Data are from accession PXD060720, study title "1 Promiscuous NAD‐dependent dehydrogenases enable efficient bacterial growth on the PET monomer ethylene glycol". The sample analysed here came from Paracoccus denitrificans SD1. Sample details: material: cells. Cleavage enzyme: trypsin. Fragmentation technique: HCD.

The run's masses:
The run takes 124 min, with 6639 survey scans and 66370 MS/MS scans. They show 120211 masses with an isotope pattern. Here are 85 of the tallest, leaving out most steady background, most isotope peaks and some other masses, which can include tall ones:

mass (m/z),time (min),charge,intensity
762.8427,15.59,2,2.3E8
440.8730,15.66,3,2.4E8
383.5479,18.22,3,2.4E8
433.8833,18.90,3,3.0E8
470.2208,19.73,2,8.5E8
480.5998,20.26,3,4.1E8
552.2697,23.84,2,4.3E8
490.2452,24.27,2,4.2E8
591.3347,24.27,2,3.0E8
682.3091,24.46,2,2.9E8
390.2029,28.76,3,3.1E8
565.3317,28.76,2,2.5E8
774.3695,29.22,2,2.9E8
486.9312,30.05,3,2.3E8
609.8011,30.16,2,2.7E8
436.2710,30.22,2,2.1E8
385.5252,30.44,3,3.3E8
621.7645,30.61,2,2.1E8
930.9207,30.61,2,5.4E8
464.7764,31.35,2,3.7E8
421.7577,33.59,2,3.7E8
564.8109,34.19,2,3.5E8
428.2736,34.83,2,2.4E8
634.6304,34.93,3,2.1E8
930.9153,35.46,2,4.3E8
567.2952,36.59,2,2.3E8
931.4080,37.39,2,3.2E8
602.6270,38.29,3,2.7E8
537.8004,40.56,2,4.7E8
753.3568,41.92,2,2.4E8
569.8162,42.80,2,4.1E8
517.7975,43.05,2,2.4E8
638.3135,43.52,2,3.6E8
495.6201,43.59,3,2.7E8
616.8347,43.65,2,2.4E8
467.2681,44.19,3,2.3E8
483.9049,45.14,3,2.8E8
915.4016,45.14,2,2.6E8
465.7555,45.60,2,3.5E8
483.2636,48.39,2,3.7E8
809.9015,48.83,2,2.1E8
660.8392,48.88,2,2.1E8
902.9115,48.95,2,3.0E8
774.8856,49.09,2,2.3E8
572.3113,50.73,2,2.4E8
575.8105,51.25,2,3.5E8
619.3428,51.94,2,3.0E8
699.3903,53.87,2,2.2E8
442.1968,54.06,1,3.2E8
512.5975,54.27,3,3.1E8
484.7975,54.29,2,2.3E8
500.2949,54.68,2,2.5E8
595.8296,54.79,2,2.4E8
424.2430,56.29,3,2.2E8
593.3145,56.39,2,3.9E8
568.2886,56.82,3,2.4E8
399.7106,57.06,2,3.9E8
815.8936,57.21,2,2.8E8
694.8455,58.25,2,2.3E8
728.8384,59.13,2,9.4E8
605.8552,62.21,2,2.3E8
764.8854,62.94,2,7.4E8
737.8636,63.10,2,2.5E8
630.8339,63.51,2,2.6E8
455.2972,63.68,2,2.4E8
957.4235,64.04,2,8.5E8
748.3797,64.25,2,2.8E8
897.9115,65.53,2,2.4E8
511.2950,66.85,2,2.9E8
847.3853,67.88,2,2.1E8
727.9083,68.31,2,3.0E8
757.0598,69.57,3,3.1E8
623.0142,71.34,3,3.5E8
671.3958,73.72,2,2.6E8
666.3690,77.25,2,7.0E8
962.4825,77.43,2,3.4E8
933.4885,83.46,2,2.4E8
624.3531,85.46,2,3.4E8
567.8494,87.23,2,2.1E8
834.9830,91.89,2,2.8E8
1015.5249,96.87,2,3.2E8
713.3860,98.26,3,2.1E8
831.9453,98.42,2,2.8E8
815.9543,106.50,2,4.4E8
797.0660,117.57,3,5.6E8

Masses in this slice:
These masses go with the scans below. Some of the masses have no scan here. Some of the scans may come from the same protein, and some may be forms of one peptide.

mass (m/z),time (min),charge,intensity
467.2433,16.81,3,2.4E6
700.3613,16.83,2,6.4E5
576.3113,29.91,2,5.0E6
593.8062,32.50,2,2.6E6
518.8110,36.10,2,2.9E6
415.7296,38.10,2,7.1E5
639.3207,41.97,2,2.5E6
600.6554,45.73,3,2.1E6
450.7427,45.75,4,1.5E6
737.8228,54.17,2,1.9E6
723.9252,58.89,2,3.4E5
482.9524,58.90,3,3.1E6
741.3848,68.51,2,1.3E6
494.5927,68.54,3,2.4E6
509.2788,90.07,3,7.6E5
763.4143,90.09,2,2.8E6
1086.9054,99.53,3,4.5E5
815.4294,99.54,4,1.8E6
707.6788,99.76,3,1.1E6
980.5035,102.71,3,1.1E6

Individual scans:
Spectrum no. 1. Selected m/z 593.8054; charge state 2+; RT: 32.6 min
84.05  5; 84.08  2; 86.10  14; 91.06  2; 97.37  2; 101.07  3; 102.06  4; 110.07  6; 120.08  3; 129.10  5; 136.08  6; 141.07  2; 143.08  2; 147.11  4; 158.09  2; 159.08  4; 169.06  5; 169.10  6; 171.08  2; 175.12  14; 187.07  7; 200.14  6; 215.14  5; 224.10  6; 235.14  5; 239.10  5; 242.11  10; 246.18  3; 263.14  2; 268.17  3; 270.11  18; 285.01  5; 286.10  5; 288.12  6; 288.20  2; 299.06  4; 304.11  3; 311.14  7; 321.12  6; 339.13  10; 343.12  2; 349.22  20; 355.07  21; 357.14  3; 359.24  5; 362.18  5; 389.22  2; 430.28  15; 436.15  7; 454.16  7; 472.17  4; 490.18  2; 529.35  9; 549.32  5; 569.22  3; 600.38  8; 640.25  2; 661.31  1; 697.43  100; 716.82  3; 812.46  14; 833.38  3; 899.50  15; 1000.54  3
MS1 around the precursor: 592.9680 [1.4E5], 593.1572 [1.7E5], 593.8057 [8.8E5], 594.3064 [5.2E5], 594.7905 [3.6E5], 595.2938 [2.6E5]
Match: EGTSDPAVAALR (confidence 99%)
Protein: Peptidoglycan-binding domain 1 protein (Pden_1240, A1B1F1)
Peaks accounted for:
175.12: y1
288.20: y2
359.24: y3
430.28: y4
529.35: y5
600.38: y6
697.43: y7
349.22: y7^2
812.46: y8
899.50: y9
1000.54: y10
187.07: b2
288.12: b3
490.18: b5
158.09: y1-NH3
169.06: b2-H2O
270.11: b3-H2O
357.14: b4-H2O
472.17: b5-H2O
569.22: b6-H2O
102.06: a1
159.08: a2
143.08: int AA
169.10: int PA
268.17: int PAV
286.10: int TSD-H2O
304.11: int TSD
84.05: immonium E-H2O
86.10: immonium L/I

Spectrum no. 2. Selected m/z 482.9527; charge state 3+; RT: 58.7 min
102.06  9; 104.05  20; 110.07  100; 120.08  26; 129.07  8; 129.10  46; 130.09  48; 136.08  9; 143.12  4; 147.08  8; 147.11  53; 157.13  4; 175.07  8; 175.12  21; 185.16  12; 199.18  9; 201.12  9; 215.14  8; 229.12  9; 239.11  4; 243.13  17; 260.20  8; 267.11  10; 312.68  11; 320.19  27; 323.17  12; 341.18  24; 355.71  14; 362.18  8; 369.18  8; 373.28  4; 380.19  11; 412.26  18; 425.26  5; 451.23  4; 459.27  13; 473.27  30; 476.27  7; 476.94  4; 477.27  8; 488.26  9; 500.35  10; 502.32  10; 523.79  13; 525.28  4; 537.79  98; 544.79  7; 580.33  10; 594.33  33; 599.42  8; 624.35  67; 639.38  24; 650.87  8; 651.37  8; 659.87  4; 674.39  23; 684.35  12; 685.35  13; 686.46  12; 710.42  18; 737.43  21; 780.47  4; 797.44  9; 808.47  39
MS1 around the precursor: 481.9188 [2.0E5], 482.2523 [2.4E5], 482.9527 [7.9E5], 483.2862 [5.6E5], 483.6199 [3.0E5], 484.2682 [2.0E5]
Match: VGRPVDLAHELLK (confidence 99%)
Protein: Peptidoglycan-binding domain 1 protein (Pden_1240, A1B1F1)
Peaks accounted for:
147.11: y1
260.20: y2
373.28: y3
502.32: y4
639.38: y5
320.19: y5^2
710.42: y6
355.71: y6^2
412.26: y7^2
674.39: y12^2
624.35: b6
312.68: b6^2
737.43: b7
808.47: b8
473.27: b9^2
537.79: b10^2
594.33: b11^2
650.87: b12^2
130.09: y1-NH3
129.10: a2
780.47: a8
476.94: precursor-H2O^3
477.27: precursor-NH3^3
201.12: int DL-CO
215.14: int EL-CO
229.12: int DL
239.11: int HE-CO
243.13: int EL
267.11: int HE
102.06: immonium E
110.07: immonium H
651.37: b12^2 M+1

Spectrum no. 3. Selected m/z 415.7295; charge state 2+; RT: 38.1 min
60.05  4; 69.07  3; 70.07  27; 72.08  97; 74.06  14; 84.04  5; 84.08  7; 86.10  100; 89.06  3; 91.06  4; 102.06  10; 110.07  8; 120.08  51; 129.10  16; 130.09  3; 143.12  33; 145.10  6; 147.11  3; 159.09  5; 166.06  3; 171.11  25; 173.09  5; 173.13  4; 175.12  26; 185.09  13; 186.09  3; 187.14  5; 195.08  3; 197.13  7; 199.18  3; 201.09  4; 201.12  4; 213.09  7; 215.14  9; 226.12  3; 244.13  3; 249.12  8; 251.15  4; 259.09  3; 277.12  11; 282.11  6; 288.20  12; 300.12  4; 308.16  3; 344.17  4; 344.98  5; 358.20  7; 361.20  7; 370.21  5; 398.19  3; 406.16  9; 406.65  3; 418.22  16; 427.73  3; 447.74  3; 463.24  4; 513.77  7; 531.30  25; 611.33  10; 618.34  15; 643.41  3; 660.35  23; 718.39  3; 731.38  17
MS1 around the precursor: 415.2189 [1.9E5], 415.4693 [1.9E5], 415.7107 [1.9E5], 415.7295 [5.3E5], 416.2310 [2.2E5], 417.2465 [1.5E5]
Match: VAEGLWR (confidence 98%)
Protein: Peptidoglycan-binding domain 1 protein (Pden_1240, A1B1F1)
Peaks accounted for:
175.12: y1
361.20: y2
531.30: y4
660.35: y5
731.38: y6
171.11: b2
344.17: y2-NH3
143.12: a2
173.09: int AE-CO
201.09: int AE
72.08: immonium V
84.04: immonium E-H2O
86.10: immonium L/I
102.06: immonium E
159.09: immonium W

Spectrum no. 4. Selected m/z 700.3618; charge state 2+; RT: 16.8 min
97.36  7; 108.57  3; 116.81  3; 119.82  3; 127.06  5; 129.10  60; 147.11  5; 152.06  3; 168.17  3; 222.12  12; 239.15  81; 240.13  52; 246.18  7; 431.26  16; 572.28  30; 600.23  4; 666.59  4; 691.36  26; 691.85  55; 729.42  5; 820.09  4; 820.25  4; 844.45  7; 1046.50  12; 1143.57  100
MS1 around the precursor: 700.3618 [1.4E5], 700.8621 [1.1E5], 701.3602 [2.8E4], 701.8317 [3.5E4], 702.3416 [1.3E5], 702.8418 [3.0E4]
Match: QKPSDDNALGQVK (confidence 99%)
Protein: Peptidoglycan-binding domain 1 protein (Pden_1240, A1B1F1)
Peaks accounted for:
147.11: y1
246.18: y2
431.26: y4
729.42: y7
844.45: y8
1046.50: y10
1143.57: y11
572.28: y11^2
129.10: y1-H2O
239.15: b2-H2O
240.13: b2-NH3
691.36: precursor-H2O^2
691.85: precursor-NH3^2
600.23: int PSDDNA

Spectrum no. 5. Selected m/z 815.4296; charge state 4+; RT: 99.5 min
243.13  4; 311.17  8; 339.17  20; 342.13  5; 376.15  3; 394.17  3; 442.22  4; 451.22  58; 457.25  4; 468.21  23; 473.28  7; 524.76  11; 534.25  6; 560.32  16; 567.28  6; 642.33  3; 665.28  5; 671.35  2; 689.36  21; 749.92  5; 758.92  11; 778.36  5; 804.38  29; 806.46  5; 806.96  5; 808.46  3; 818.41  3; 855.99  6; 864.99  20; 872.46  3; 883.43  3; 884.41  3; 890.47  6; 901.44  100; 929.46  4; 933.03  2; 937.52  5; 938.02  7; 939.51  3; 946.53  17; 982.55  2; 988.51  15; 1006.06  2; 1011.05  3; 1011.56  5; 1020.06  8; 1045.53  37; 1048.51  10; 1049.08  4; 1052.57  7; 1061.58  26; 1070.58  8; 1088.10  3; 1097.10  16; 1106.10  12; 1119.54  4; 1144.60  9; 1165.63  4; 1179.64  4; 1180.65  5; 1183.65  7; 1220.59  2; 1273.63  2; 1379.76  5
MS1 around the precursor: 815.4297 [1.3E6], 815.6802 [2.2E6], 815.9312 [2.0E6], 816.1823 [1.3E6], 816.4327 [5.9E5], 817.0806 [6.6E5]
Match: ETYLNLRPPVPVHLVYFTAFPDESGQIR (confidence 99%)
Protein: Peptidoglycan-binding domain 1 protein (Pden_1240, A1B1F1)
Peaks accounted for:
473.28: y4
560.32: y5
689.36: y6
804.38: y7
901.44: y8
451.22: y8^2
1048.51: y9
524.76: y9^2
1119.54: y10
1220.59: y11
890.47: b7
1183.65: b10
1379.76: b12
758.92: b13^2
864.99: b15^2
946.53: b16^2
1020.06: b17^2
1070.58: b18^2
1106.10: b19^2
1179.64: b20^2
671.35: y6-H2O
883.43: y8-H2O
884.41: y8-NH3
442.22: y8-H2O^2
376.15: b3-H2O
872.46: b7-H2O
1165.63: b10-H2O
806.46: b14-H2O^2
855.99: b15-H2O^2
937.52: b16-H2O^2
938.02: b16-NH3^2
1011.05: b17-H2O^2
1061.58: b18-H2O^2
1097.10: b19-H2O^2
342.13: int PDE
806.96: b14-H2O^2 M+1

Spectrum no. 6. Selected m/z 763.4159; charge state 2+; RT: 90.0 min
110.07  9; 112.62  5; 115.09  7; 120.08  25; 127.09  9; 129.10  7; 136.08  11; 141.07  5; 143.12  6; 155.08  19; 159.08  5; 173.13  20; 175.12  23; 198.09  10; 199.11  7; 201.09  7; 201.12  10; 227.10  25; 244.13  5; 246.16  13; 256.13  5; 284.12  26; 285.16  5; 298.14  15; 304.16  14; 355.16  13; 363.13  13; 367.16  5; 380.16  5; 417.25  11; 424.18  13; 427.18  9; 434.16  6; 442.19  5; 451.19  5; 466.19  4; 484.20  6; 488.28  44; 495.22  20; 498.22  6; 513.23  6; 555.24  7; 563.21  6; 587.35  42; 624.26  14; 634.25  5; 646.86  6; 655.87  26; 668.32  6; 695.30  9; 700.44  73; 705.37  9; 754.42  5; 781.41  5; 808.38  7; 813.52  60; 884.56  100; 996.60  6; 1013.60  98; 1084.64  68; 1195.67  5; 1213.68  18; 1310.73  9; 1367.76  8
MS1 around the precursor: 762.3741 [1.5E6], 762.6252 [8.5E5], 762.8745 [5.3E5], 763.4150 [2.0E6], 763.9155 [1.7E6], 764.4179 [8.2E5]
Match: GTGPEAEAILVALER (confidence 99%)
Protein: Peptidoglycan-binding domain 1 protein (Pden_1240, A1B1F1)
Peaks accounted for:
175.12: y1
304.16: y2
417.25: y3
488.28: y4
587.35: y5
700.44: y6
813.52: y7
884.56: y8
1013.60: y9
1084.64: y10
1213.68: y11
1310.73: y12
655.87: y12^2
1367.76: y13
159.08: b2
442.19: b5
513.23: b6
1195.67: y11-H2O
646.86: y12-H2O^2
141.07: b2-H2O
198.09: b3-H2O
424.18: b5-H2O
495.22: b6-H2O
624.26: b7-H2O
695.30: b8-H2O
808.38: b9-H2O
754.42: precursor-H2O^2
127.09: int GP-CO
155.08: int GP
199.11: int PE-CO
201.09: int EA
227.10: int PE
256.13: int TGP
284.12: int GPE
298.14: int PEA
355.16: int GPEA
427.18: int PEAE
498.22: int PEAEA

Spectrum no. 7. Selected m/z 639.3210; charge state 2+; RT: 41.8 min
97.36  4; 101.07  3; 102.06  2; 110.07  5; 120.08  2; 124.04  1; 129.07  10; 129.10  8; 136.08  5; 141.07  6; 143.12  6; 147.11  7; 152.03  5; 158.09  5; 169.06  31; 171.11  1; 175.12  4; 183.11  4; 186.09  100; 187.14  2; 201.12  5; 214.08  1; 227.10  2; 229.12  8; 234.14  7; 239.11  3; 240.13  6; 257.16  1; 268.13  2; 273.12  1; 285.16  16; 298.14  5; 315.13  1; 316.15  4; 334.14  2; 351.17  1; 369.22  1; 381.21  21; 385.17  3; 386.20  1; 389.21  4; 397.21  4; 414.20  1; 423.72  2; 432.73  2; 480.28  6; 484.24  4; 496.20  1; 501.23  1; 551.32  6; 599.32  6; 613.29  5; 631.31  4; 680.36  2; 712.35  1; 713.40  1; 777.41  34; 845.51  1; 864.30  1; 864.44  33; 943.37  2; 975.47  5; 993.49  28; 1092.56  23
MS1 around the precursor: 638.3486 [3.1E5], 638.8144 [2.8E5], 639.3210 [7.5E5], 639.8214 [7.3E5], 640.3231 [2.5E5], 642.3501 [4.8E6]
Match: GQVESPEAVFSK (confidence 99%)
Protein: Peptidoglycan-binding domain 1 protein (Pden_1240, A1B1F1)
Peaks accounted for:
147.11: y1
234.14: y2
381.21: y3
480.28: y4
551.32: y5
680.36: y6
777.41: y7
389.21: y7^2
864.44: y8
432.73: y8^2
993.49: y9
1092.56: y10
186.09: b2
285.16: b3
414.20: b4
501.23: b5
129.10: y1-H2O
423.72: y8-H2O^2
975.47: y9-H2O
169.06: b2-NH3
268.13: b3-NH3
158.09: a2
257.16: a3
386.20: a4
143.12: int AV-CO
171.11: int AV
201.12: int VE-CO
227.10: int PE
229.12: int VE
298.14: int PEA
316.15: int VES
385.17: int SPEA
397.21: int PEAV
631.31: int PEAVFS
101.07: immonium Q
102.06: immonium E
120.08: immonium F

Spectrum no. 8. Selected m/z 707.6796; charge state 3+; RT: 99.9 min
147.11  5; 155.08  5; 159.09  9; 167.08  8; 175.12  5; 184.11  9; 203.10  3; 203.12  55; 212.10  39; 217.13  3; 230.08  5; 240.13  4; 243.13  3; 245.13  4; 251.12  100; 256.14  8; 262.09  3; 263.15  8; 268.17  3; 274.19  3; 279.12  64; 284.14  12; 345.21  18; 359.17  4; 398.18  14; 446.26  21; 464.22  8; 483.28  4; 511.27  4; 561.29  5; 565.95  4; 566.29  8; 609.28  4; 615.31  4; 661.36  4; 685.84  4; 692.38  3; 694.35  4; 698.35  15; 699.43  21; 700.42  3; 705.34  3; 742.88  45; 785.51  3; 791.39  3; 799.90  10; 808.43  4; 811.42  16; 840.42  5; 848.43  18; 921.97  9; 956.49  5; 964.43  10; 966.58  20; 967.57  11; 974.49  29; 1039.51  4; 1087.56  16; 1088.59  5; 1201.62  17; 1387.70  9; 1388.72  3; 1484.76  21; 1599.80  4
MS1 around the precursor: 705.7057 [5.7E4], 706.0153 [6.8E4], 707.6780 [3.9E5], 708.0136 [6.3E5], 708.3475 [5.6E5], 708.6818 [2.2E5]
Match: FMFPNPWNIYLHDTPTK (confidence 99%)
Protein: Peptidoglycan-binding domain 1 protein (Pden_1240, A1B1F1)
Peaks accounted for:
147.11: y1
345.21: y3
446.26: y4
561.29: y5
698.35: y6
811.42: y7
974.49: y8
1201.62: y10
1387.70: y11
694.35: y11^2
1484.76: y12
742.88: y12^2
799.90: y13^2
848.43: y14^2
565.95: y14^3
921.97: y15^2
279.12: b2
956.49: y8-H2O
685.84: y11-NH3^2
791.39: y13-NH3^2
251.12: a2
184.11: int PN-CO
212.10: int PN
217.13: int FP-CO
245.13: int FP
256.14: int PW-CO
284.14: int PW
359.17: int FPN
398.18: int NPW
511.27: int PWNI
159.09: immonium W
566.29: y14^3 M+1

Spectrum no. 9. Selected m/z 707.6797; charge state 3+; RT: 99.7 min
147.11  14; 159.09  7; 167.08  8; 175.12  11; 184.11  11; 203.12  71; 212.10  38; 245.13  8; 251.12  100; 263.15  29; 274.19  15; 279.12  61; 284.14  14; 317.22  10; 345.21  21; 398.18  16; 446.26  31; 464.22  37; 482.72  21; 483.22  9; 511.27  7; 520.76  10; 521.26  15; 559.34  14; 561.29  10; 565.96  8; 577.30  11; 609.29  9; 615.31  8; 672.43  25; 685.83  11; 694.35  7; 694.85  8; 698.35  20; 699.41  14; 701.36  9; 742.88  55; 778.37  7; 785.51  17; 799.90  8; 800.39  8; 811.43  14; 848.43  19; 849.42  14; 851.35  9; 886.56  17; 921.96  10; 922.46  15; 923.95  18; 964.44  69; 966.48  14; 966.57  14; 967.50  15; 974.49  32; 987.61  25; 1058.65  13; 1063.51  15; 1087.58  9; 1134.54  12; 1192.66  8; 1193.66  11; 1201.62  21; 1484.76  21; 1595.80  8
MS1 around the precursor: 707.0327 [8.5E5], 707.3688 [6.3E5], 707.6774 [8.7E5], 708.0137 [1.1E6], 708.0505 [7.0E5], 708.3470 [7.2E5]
The same precursor as scan 8 and at about the same time. The peaks in common include that scan's y10, y11^2, y12, y12^2, y13^2, y14^2, y14^3 and y15^2.
Match: FMFPNPWNIYLHDTPTK (confidence 99%)
Protein: Peptidoglycan-binding domain 1 protein (Pden_1240, A1B1F1)
Peaks accounted for:
147.11: y1
345.21: y3
446.26: y4
561.29: y5
698.35: y6
811.43: y7
974.49: y8
1087.58: y9
1201.62: y10
694.35: y11^2
1484.76: y12
742.88: y12^2
799.90: y13^2
848.43: y14^2
565.96: y14^3
921.96: y15^2
279.12: b2
685.83: y11-NH3^2
251.12: a2
184.11: int PN-CO
212.10: int PN
245.13: int FP
284.14: int PW
398.18: int NPW
511.27: int PWNI
159.09: immonium W
694.85: y11^2 M+1
922.46: y15^2 M+1

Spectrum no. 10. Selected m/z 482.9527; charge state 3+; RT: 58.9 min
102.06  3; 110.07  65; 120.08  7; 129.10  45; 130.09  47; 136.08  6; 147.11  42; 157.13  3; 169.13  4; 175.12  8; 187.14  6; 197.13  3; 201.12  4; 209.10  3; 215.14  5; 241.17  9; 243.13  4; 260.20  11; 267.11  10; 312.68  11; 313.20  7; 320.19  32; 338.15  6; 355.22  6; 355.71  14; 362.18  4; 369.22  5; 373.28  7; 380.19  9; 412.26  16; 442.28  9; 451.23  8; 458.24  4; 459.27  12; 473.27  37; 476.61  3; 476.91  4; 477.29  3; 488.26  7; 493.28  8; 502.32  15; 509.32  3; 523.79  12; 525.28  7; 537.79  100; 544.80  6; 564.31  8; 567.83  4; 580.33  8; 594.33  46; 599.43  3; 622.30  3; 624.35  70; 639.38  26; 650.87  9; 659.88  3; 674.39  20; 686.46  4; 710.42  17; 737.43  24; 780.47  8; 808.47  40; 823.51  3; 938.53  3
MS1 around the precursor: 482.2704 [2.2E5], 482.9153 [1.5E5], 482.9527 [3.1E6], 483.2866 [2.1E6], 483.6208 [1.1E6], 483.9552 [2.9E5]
The same precursor as scan 2 and at about the same time. Shared peaks include scan 2's y3, y4, y5, y5^2, y6, y6^2, y7^2 and y12^2.
Match: VGRPVDLAHELLK (confidence 99%)
Protein: Peptidoglycan-binding domain 1 protein (Pden_1240, A1B1F1)
Peaks accounted for:
147.11: y1
260.20: y2
373.28: y3
187.14: y3^2
502.32: y4
639.38: y5
320.19: y5^2
710.42: y6
355.71: y6^2
412.26: y7^2
938.53: y8
567.83: y10^2
674.39: y12^2
313.20: b3
509.32: b5
624.35: b6
312.68: b6^2
737.43: b7
369.22: b7^2
808.47: b8
473.27: b9^2
537.79: b10^2
594.33: b11^2
650.87: b12^2
130.09: y1-NH3
129.10: a2
780.47: a8
169.13: int PV-CO
197.13: int PV
209.10: int AH
215.14: int EL-CO
243.13: int EL
267.11: int HE
338.15: int AHE
362.18: int HEL-H2O
380.19: int HEL
451.23: int LAHE
493.28: int HELL
102.06: immonium E
110.07: immonium H

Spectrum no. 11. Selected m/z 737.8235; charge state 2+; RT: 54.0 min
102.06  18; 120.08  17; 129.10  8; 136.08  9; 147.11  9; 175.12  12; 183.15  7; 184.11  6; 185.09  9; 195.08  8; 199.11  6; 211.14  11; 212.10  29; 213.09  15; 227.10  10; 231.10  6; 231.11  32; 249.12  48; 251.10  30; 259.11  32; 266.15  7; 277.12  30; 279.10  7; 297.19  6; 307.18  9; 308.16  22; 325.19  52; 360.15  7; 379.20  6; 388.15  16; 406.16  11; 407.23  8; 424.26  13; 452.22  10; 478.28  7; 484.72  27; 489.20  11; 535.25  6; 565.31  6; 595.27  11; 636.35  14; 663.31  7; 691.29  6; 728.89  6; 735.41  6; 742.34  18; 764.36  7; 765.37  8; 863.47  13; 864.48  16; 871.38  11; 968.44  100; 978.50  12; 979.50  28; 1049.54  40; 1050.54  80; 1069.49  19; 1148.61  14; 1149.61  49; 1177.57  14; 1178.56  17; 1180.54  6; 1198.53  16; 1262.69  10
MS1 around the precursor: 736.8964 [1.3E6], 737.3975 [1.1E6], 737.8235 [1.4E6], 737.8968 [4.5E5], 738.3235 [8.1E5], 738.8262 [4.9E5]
Match: EFETPEFSETMK (confidence 99%)
Protein: Peptidoglycan-binding domain 1 protein (Pden_1240, A1B1F1)
Peaks accounted for:
147.11: y1
379.20: y3
595.27: y5
742.34: y6
871.38: y7
968.44: y8
484.72: y8^2
1069.49: y9
535.25: y9^2
1198.53: y10
277.12: b2
406.16: b3
129.10: y1-H2O
259.11: b2-H2O
388.15: b3-H2O
489.20: b4-H2O
102.06: a1
249.12: a2
691.29: int PEFSET
120.08: immonium F
Likely interfering peptide: NPLVADQVAINYR, charge 2, m/z 736.90; its peaks: y1 175.12, b2 212.10, b3 325.19, b4 424.26, y3 452.22, y5 636.35, y6 735.41, y7 863.47, y8 978.50, y9 1049.54, y10 1148.61

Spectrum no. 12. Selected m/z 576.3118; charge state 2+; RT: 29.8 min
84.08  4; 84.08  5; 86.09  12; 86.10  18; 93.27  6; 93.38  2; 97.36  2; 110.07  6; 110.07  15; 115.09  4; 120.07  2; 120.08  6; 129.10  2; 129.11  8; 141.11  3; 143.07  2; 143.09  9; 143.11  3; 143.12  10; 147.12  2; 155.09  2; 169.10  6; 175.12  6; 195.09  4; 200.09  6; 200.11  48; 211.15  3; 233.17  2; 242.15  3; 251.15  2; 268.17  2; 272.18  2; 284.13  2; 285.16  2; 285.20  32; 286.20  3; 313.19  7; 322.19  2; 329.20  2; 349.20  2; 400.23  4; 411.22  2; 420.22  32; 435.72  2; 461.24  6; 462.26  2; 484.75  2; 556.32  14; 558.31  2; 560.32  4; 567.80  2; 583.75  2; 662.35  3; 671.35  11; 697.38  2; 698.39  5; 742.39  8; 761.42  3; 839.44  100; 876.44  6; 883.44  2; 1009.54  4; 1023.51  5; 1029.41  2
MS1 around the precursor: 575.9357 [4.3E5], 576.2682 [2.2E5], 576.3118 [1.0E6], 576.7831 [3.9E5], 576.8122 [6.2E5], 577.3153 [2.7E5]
Match: AAGLPADGVAGPR (confidence 99%)
Protein: Peptidoglycan-binding domain 1 protein (Pden_1240, A1B1F1)
Peaks accounted for:
400.23: y4
556.32: y6
671.35: y7
742.39: y8
839.44: y9
420.22: y9^2
1009.54: y11
567.80: precursor-NH3^2

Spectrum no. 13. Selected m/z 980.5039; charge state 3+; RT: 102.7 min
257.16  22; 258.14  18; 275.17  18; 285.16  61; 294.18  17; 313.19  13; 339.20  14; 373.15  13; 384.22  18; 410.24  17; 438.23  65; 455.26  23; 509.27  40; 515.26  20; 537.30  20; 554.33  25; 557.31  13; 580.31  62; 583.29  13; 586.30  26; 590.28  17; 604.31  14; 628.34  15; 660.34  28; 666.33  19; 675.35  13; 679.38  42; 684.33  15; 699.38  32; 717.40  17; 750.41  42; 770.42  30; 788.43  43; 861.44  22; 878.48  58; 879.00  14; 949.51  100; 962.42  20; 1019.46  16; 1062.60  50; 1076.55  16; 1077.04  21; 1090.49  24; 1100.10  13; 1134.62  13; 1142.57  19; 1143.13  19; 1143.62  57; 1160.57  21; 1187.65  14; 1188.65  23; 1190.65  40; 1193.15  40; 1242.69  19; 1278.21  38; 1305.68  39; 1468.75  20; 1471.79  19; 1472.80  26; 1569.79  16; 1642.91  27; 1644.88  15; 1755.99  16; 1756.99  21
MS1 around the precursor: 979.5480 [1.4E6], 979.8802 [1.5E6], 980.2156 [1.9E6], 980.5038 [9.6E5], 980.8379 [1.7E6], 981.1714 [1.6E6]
Match: LASVGFAAAPMGSPLTYDGALAQAVAAYQK (confidence 99%)
Protein: Peptidoglycan-binding domain 1 protein (Pden_1240, A1B1F1)
Peaks accounted for:
275.17: y2
438.23: y3
509.27: y4
580.31: y5
679.38: y6
750.41: y7
878.48: y8
949.51: y9
1062.60: y10
1190.65: y12
1305.68: y13
1468.75: y14
1569.79: y15
1076.55: y21^2
717.40: b8
788.43: b9
1160.57: b13
257.16: y2-H2O
258.14: y2-NH3
861.44: y8-NH3
410.24: b5-H2O
557.31: b6-H2O
628.34: b7-H2O
699.38: b8-H2O
770.42: b9-H2O
1142.57: b13-H2O
313.19: int LAQ
384.22: int ALAQ
583.29: int PMGSPL
590.28: int PLTYD

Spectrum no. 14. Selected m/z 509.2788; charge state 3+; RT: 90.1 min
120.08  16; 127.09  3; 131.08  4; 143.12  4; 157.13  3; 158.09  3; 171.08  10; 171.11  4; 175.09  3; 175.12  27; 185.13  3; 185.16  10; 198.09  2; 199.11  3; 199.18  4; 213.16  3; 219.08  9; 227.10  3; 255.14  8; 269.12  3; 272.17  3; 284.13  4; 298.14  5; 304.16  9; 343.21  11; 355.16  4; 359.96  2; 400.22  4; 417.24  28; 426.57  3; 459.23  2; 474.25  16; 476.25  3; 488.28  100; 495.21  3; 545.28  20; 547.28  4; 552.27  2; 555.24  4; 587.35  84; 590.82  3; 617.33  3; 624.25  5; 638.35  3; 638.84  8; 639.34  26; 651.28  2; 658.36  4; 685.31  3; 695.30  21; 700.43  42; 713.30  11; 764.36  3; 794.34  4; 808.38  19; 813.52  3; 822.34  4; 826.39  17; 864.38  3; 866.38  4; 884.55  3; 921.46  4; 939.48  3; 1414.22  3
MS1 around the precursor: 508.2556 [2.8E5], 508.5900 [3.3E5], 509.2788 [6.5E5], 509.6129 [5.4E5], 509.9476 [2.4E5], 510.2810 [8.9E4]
Same neutral mass as scan 6, in a different charge state and at about the same time. Recurring here: scan 6's y1, y2, y3, y4, y5, y6, y7 and y8.
Match: GTGPEAEAILVALER (confidence 99%)
Protein: Peptidoglycan-binding domain 1 protein (Pden_1240, A1B1F1)
Peaks accounted for:
175.12: y1
304.16: y2
417.24: y3
488.28: y4
587.35: y5
700.43: y6
813.52: y7
884.55: y8
713.30: b8
826.39: b9
939.48: b10
158.09: y1-NH3
400.22: y3-NH3
198.09: b3-H2O
495.21: b6-H2O
695.30: b8-H2O
808.38: b9-H2O
921.46: b10-H2O
131.08: a2
685.31: a8
143.12: int VA-CO
157.13: int AI-CO
171.11: int VA
185.13: int AI
185.16: int LV-CO
199.11: int PE-CO
213.16: int LV
227.10: int PE
284.13: int GPE
298.14: int PEA
355.16: int GPEA

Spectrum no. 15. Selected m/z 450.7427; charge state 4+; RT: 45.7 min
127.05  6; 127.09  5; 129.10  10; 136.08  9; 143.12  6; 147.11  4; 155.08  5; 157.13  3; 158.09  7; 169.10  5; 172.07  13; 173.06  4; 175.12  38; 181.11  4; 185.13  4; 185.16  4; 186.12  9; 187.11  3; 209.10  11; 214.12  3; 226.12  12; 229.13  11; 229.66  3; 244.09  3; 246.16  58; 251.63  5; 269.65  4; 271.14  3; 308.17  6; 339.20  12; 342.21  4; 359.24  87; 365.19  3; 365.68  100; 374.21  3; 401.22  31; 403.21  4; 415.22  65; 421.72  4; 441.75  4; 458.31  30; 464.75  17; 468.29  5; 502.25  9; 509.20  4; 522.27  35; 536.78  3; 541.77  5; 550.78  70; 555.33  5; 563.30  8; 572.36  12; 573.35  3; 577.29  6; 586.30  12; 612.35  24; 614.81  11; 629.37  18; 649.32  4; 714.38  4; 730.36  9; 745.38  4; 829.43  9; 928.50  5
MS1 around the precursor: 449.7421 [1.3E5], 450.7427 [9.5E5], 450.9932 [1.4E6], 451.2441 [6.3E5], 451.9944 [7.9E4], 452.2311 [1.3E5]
Match: HAVGHLDVVDGAGNVIAR (confidence 99%)
Protein: Peptidoglycan-binding domain 1 protein (Pden_1240, A1B1F1)
Peaks accounted for:
175.12: y1
246.16: y2
359.24: y3
458.31: y4
229.66: y4^2
629.37: y6
209.10: b2
308.17: b3
365.19: b4
502.25: b5
251.63: b5^2
730.36: b7
365.68: b7^2
829.43: b8
415.22: b8^2
928.50: b9
464.75: b9^2
522.27: b10^2
550.78: b11^2
586.30: b12^2
614.81: b13^2
158.09: y1-NH3
229.13: y2-NH3
342.21: y3-NH3
555.33: y5-NH3
612.35: y6-NH3
541.77: b11-H2O^2
577.29: b12-H2O^2
181.11: a2
157.13: int IA-CO
172.07: int GN
173.06: int DG
185.13: int IA
186.12: int NV-CO
214.12: int NV
244.09: int DGA
271.14: int GNV

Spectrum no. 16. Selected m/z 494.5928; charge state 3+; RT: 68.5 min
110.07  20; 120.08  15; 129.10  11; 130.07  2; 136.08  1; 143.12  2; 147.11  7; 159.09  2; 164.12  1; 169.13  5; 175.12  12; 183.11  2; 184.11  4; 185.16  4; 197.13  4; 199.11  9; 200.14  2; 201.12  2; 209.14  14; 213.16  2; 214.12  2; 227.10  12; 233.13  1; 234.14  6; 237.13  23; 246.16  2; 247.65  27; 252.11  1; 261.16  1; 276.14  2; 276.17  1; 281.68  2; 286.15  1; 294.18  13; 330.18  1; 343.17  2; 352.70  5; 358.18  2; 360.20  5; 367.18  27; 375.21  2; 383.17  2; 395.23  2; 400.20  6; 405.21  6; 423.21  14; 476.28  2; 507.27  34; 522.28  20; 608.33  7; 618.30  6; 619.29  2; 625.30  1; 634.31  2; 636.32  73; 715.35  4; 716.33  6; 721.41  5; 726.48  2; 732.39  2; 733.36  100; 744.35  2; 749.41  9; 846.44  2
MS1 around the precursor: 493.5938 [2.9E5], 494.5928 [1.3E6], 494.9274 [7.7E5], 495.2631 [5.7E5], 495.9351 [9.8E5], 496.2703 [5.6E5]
Match: HVWVNLPEFNAR (confidence 99%)
Protein: Peptidoglycan-binding domain 1 protein (Pden_1240, A1B1F1)
Peaks accounted for:
175.12: y1
246.16: y2
360.20: y3
507.27: y4
733.36: y6
367.18: y6^2
846.44: y7
237.13: b2
423.21: b3
522.28: b4
636.32: b5
749.41: b6
375.21: b6^2
343.17: y3-NH3
618.30: y5-H2O
715.35: y6-H2O
716.33: y6-NH3
358.18: y6-H2O^2
405.21: b3-H2O
619.29: b5-NH3
732.39: b6-NH3
209.14: a2
608.33: a5
721.41: a6
199.11: int PE-CO
214.12: int VN
227.10: int PE
286.15: int VW
400.20: int WVN
110.07: immonium H
120.08: immonium F
159.09: immonium W

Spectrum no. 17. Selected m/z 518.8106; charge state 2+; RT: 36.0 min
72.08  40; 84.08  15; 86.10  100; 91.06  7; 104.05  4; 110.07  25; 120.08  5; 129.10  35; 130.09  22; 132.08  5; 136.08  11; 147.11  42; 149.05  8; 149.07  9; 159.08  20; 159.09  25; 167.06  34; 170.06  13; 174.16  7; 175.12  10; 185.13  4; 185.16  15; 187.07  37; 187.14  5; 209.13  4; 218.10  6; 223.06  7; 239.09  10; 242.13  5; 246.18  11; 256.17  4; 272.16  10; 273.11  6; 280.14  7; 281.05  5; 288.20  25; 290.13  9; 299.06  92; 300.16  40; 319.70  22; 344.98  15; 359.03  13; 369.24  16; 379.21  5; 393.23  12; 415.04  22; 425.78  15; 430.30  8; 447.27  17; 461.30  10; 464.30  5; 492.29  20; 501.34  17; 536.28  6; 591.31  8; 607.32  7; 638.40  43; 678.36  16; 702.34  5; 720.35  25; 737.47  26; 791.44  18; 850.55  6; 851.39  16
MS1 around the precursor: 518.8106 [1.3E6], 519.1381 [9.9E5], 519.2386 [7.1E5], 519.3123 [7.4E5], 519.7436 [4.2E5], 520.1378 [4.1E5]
Match: DALVHAALVK (confidence 99%)
Protein: Peptidoglycan-binding domain 1 protein (Pden_1240, A1B1F1)
Peaks accounted for:
147.11: y1
246.18: y2
430.30: y4
501.34: y5
638.40: y6
319.70: y6^2
737.47: y7
369.24: y7^2
850.55: y8
425.78: y8^2
461.30: y9^2
187.07: b2
300.16: b3
536.28: b5
607.32: b6
678.36: b7
791.44: b8
129.10: y1-H2O
130.09: y1-NH3
159.08: a2
272.16: a3
185.13: int AL
256.17: int AAL
280.14: int HAA
379.21: int VHAA
393.23: int HAAL
72.08: immonium V
84.08: immonium K-NH3
86.10: immonium L/I
110.07: immonium H

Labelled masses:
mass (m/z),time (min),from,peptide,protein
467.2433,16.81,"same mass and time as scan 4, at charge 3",QKPSDDNALGQVK,Peptidoglycan-binding domain 1 protein (A1B1F1)
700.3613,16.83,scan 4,QKPSDDNALGQVK,Peptidoglycan-binding domain 1 protein (A1B1F1)
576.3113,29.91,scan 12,AAGLPADGVAGPR,Peptidoglycan-binding domain 1 protein (A1B1F1)
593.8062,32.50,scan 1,EGTSDPAVAALR,Peptidoglycan-binding domain 1 protein (A1B1F1)
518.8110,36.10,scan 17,DALVHAALVK,Peptidoglycan-binding domain 1 protein (A1B1F1)
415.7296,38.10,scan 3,VAEGLWR,Peptidoglycan-binding domain 1 protein (A1B1F1)
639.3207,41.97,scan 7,GQVESPEAVFSK,Peptidoglycan-binding domain 1 protein (A1B1F1)
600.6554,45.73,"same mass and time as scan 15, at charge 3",HAVGHLDVVDGAGNVIAR,Peptidoglycan-binding domain 1 protein (A1B1F1)
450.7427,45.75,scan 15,HAVGHLDVVDGAGNVIAR,Peptidoglycan-binding domain 1 protein (A1B1F1)
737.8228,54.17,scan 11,EFETPEFSETMK,Peptidoglycan-binding domain 1 protein (A1B1F1)
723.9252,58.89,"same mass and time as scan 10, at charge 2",VGRPVDLAHELLK,Peptidoglycan-binding domain 1 protein (A1B1F1)
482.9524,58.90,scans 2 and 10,VGRPVDLAHELLK,Peptidoglycan-binding domain 1 protein (A1B1F1)
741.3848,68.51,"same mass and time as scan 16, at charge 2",HVWVNLPEFNAR,Peptidoglycan-binding domain 1 protein (A1B1F1)
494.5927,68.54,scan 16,HVWVNLPEFNAR,Peptidoglycan-binding domain 1 protein (A1B1F1)
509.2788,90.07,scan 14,GTGPEAEAILVALER,Peptidoglycan-binding domain 1 protein (A1B1F1)
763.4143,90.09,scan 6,GTGPEAEAILVALER,Peptidoglycan-binding domain 1 protein (A1B1F1)
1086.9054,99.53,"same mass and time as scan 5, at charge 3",ETYLNLRPPVPVHLVYFTAFPDESGQIR,Peptidoglycan-binding domain 1 protein (A1B1F1)
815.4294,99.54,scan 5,ETYLNLRPPVPVHLVYFTAFPDESGQIR,Peptidoglycan-binding domain 1 protein (A1B1F1)
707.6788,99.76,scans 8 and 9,FMFPNPWNIYLHDTPTK,Peptidoglycan-binding domain 1 protein (A1B1F1)
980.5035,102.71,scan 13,LASVGFAAAPMGSPLTYDGALAQAVAAYQK,Peptidoglycan-binding domain 1 protein (A1B1F1)

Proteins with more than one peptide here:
- Scans 1, 2, 3, 4, 5, 6, 7, 8, 9, 10, 11, 12, 13, 14, 15, 16 and 17: 14 peptides of Peptidoglycan-binding domain 1 protein (Pden_1240, A1B1F1). These scans cover residues 198-216, 219-261, 269-283, 296-307, 328-339, 367-384, 403-432, 449-473, 480-507 and 516-525 of its 535 residues.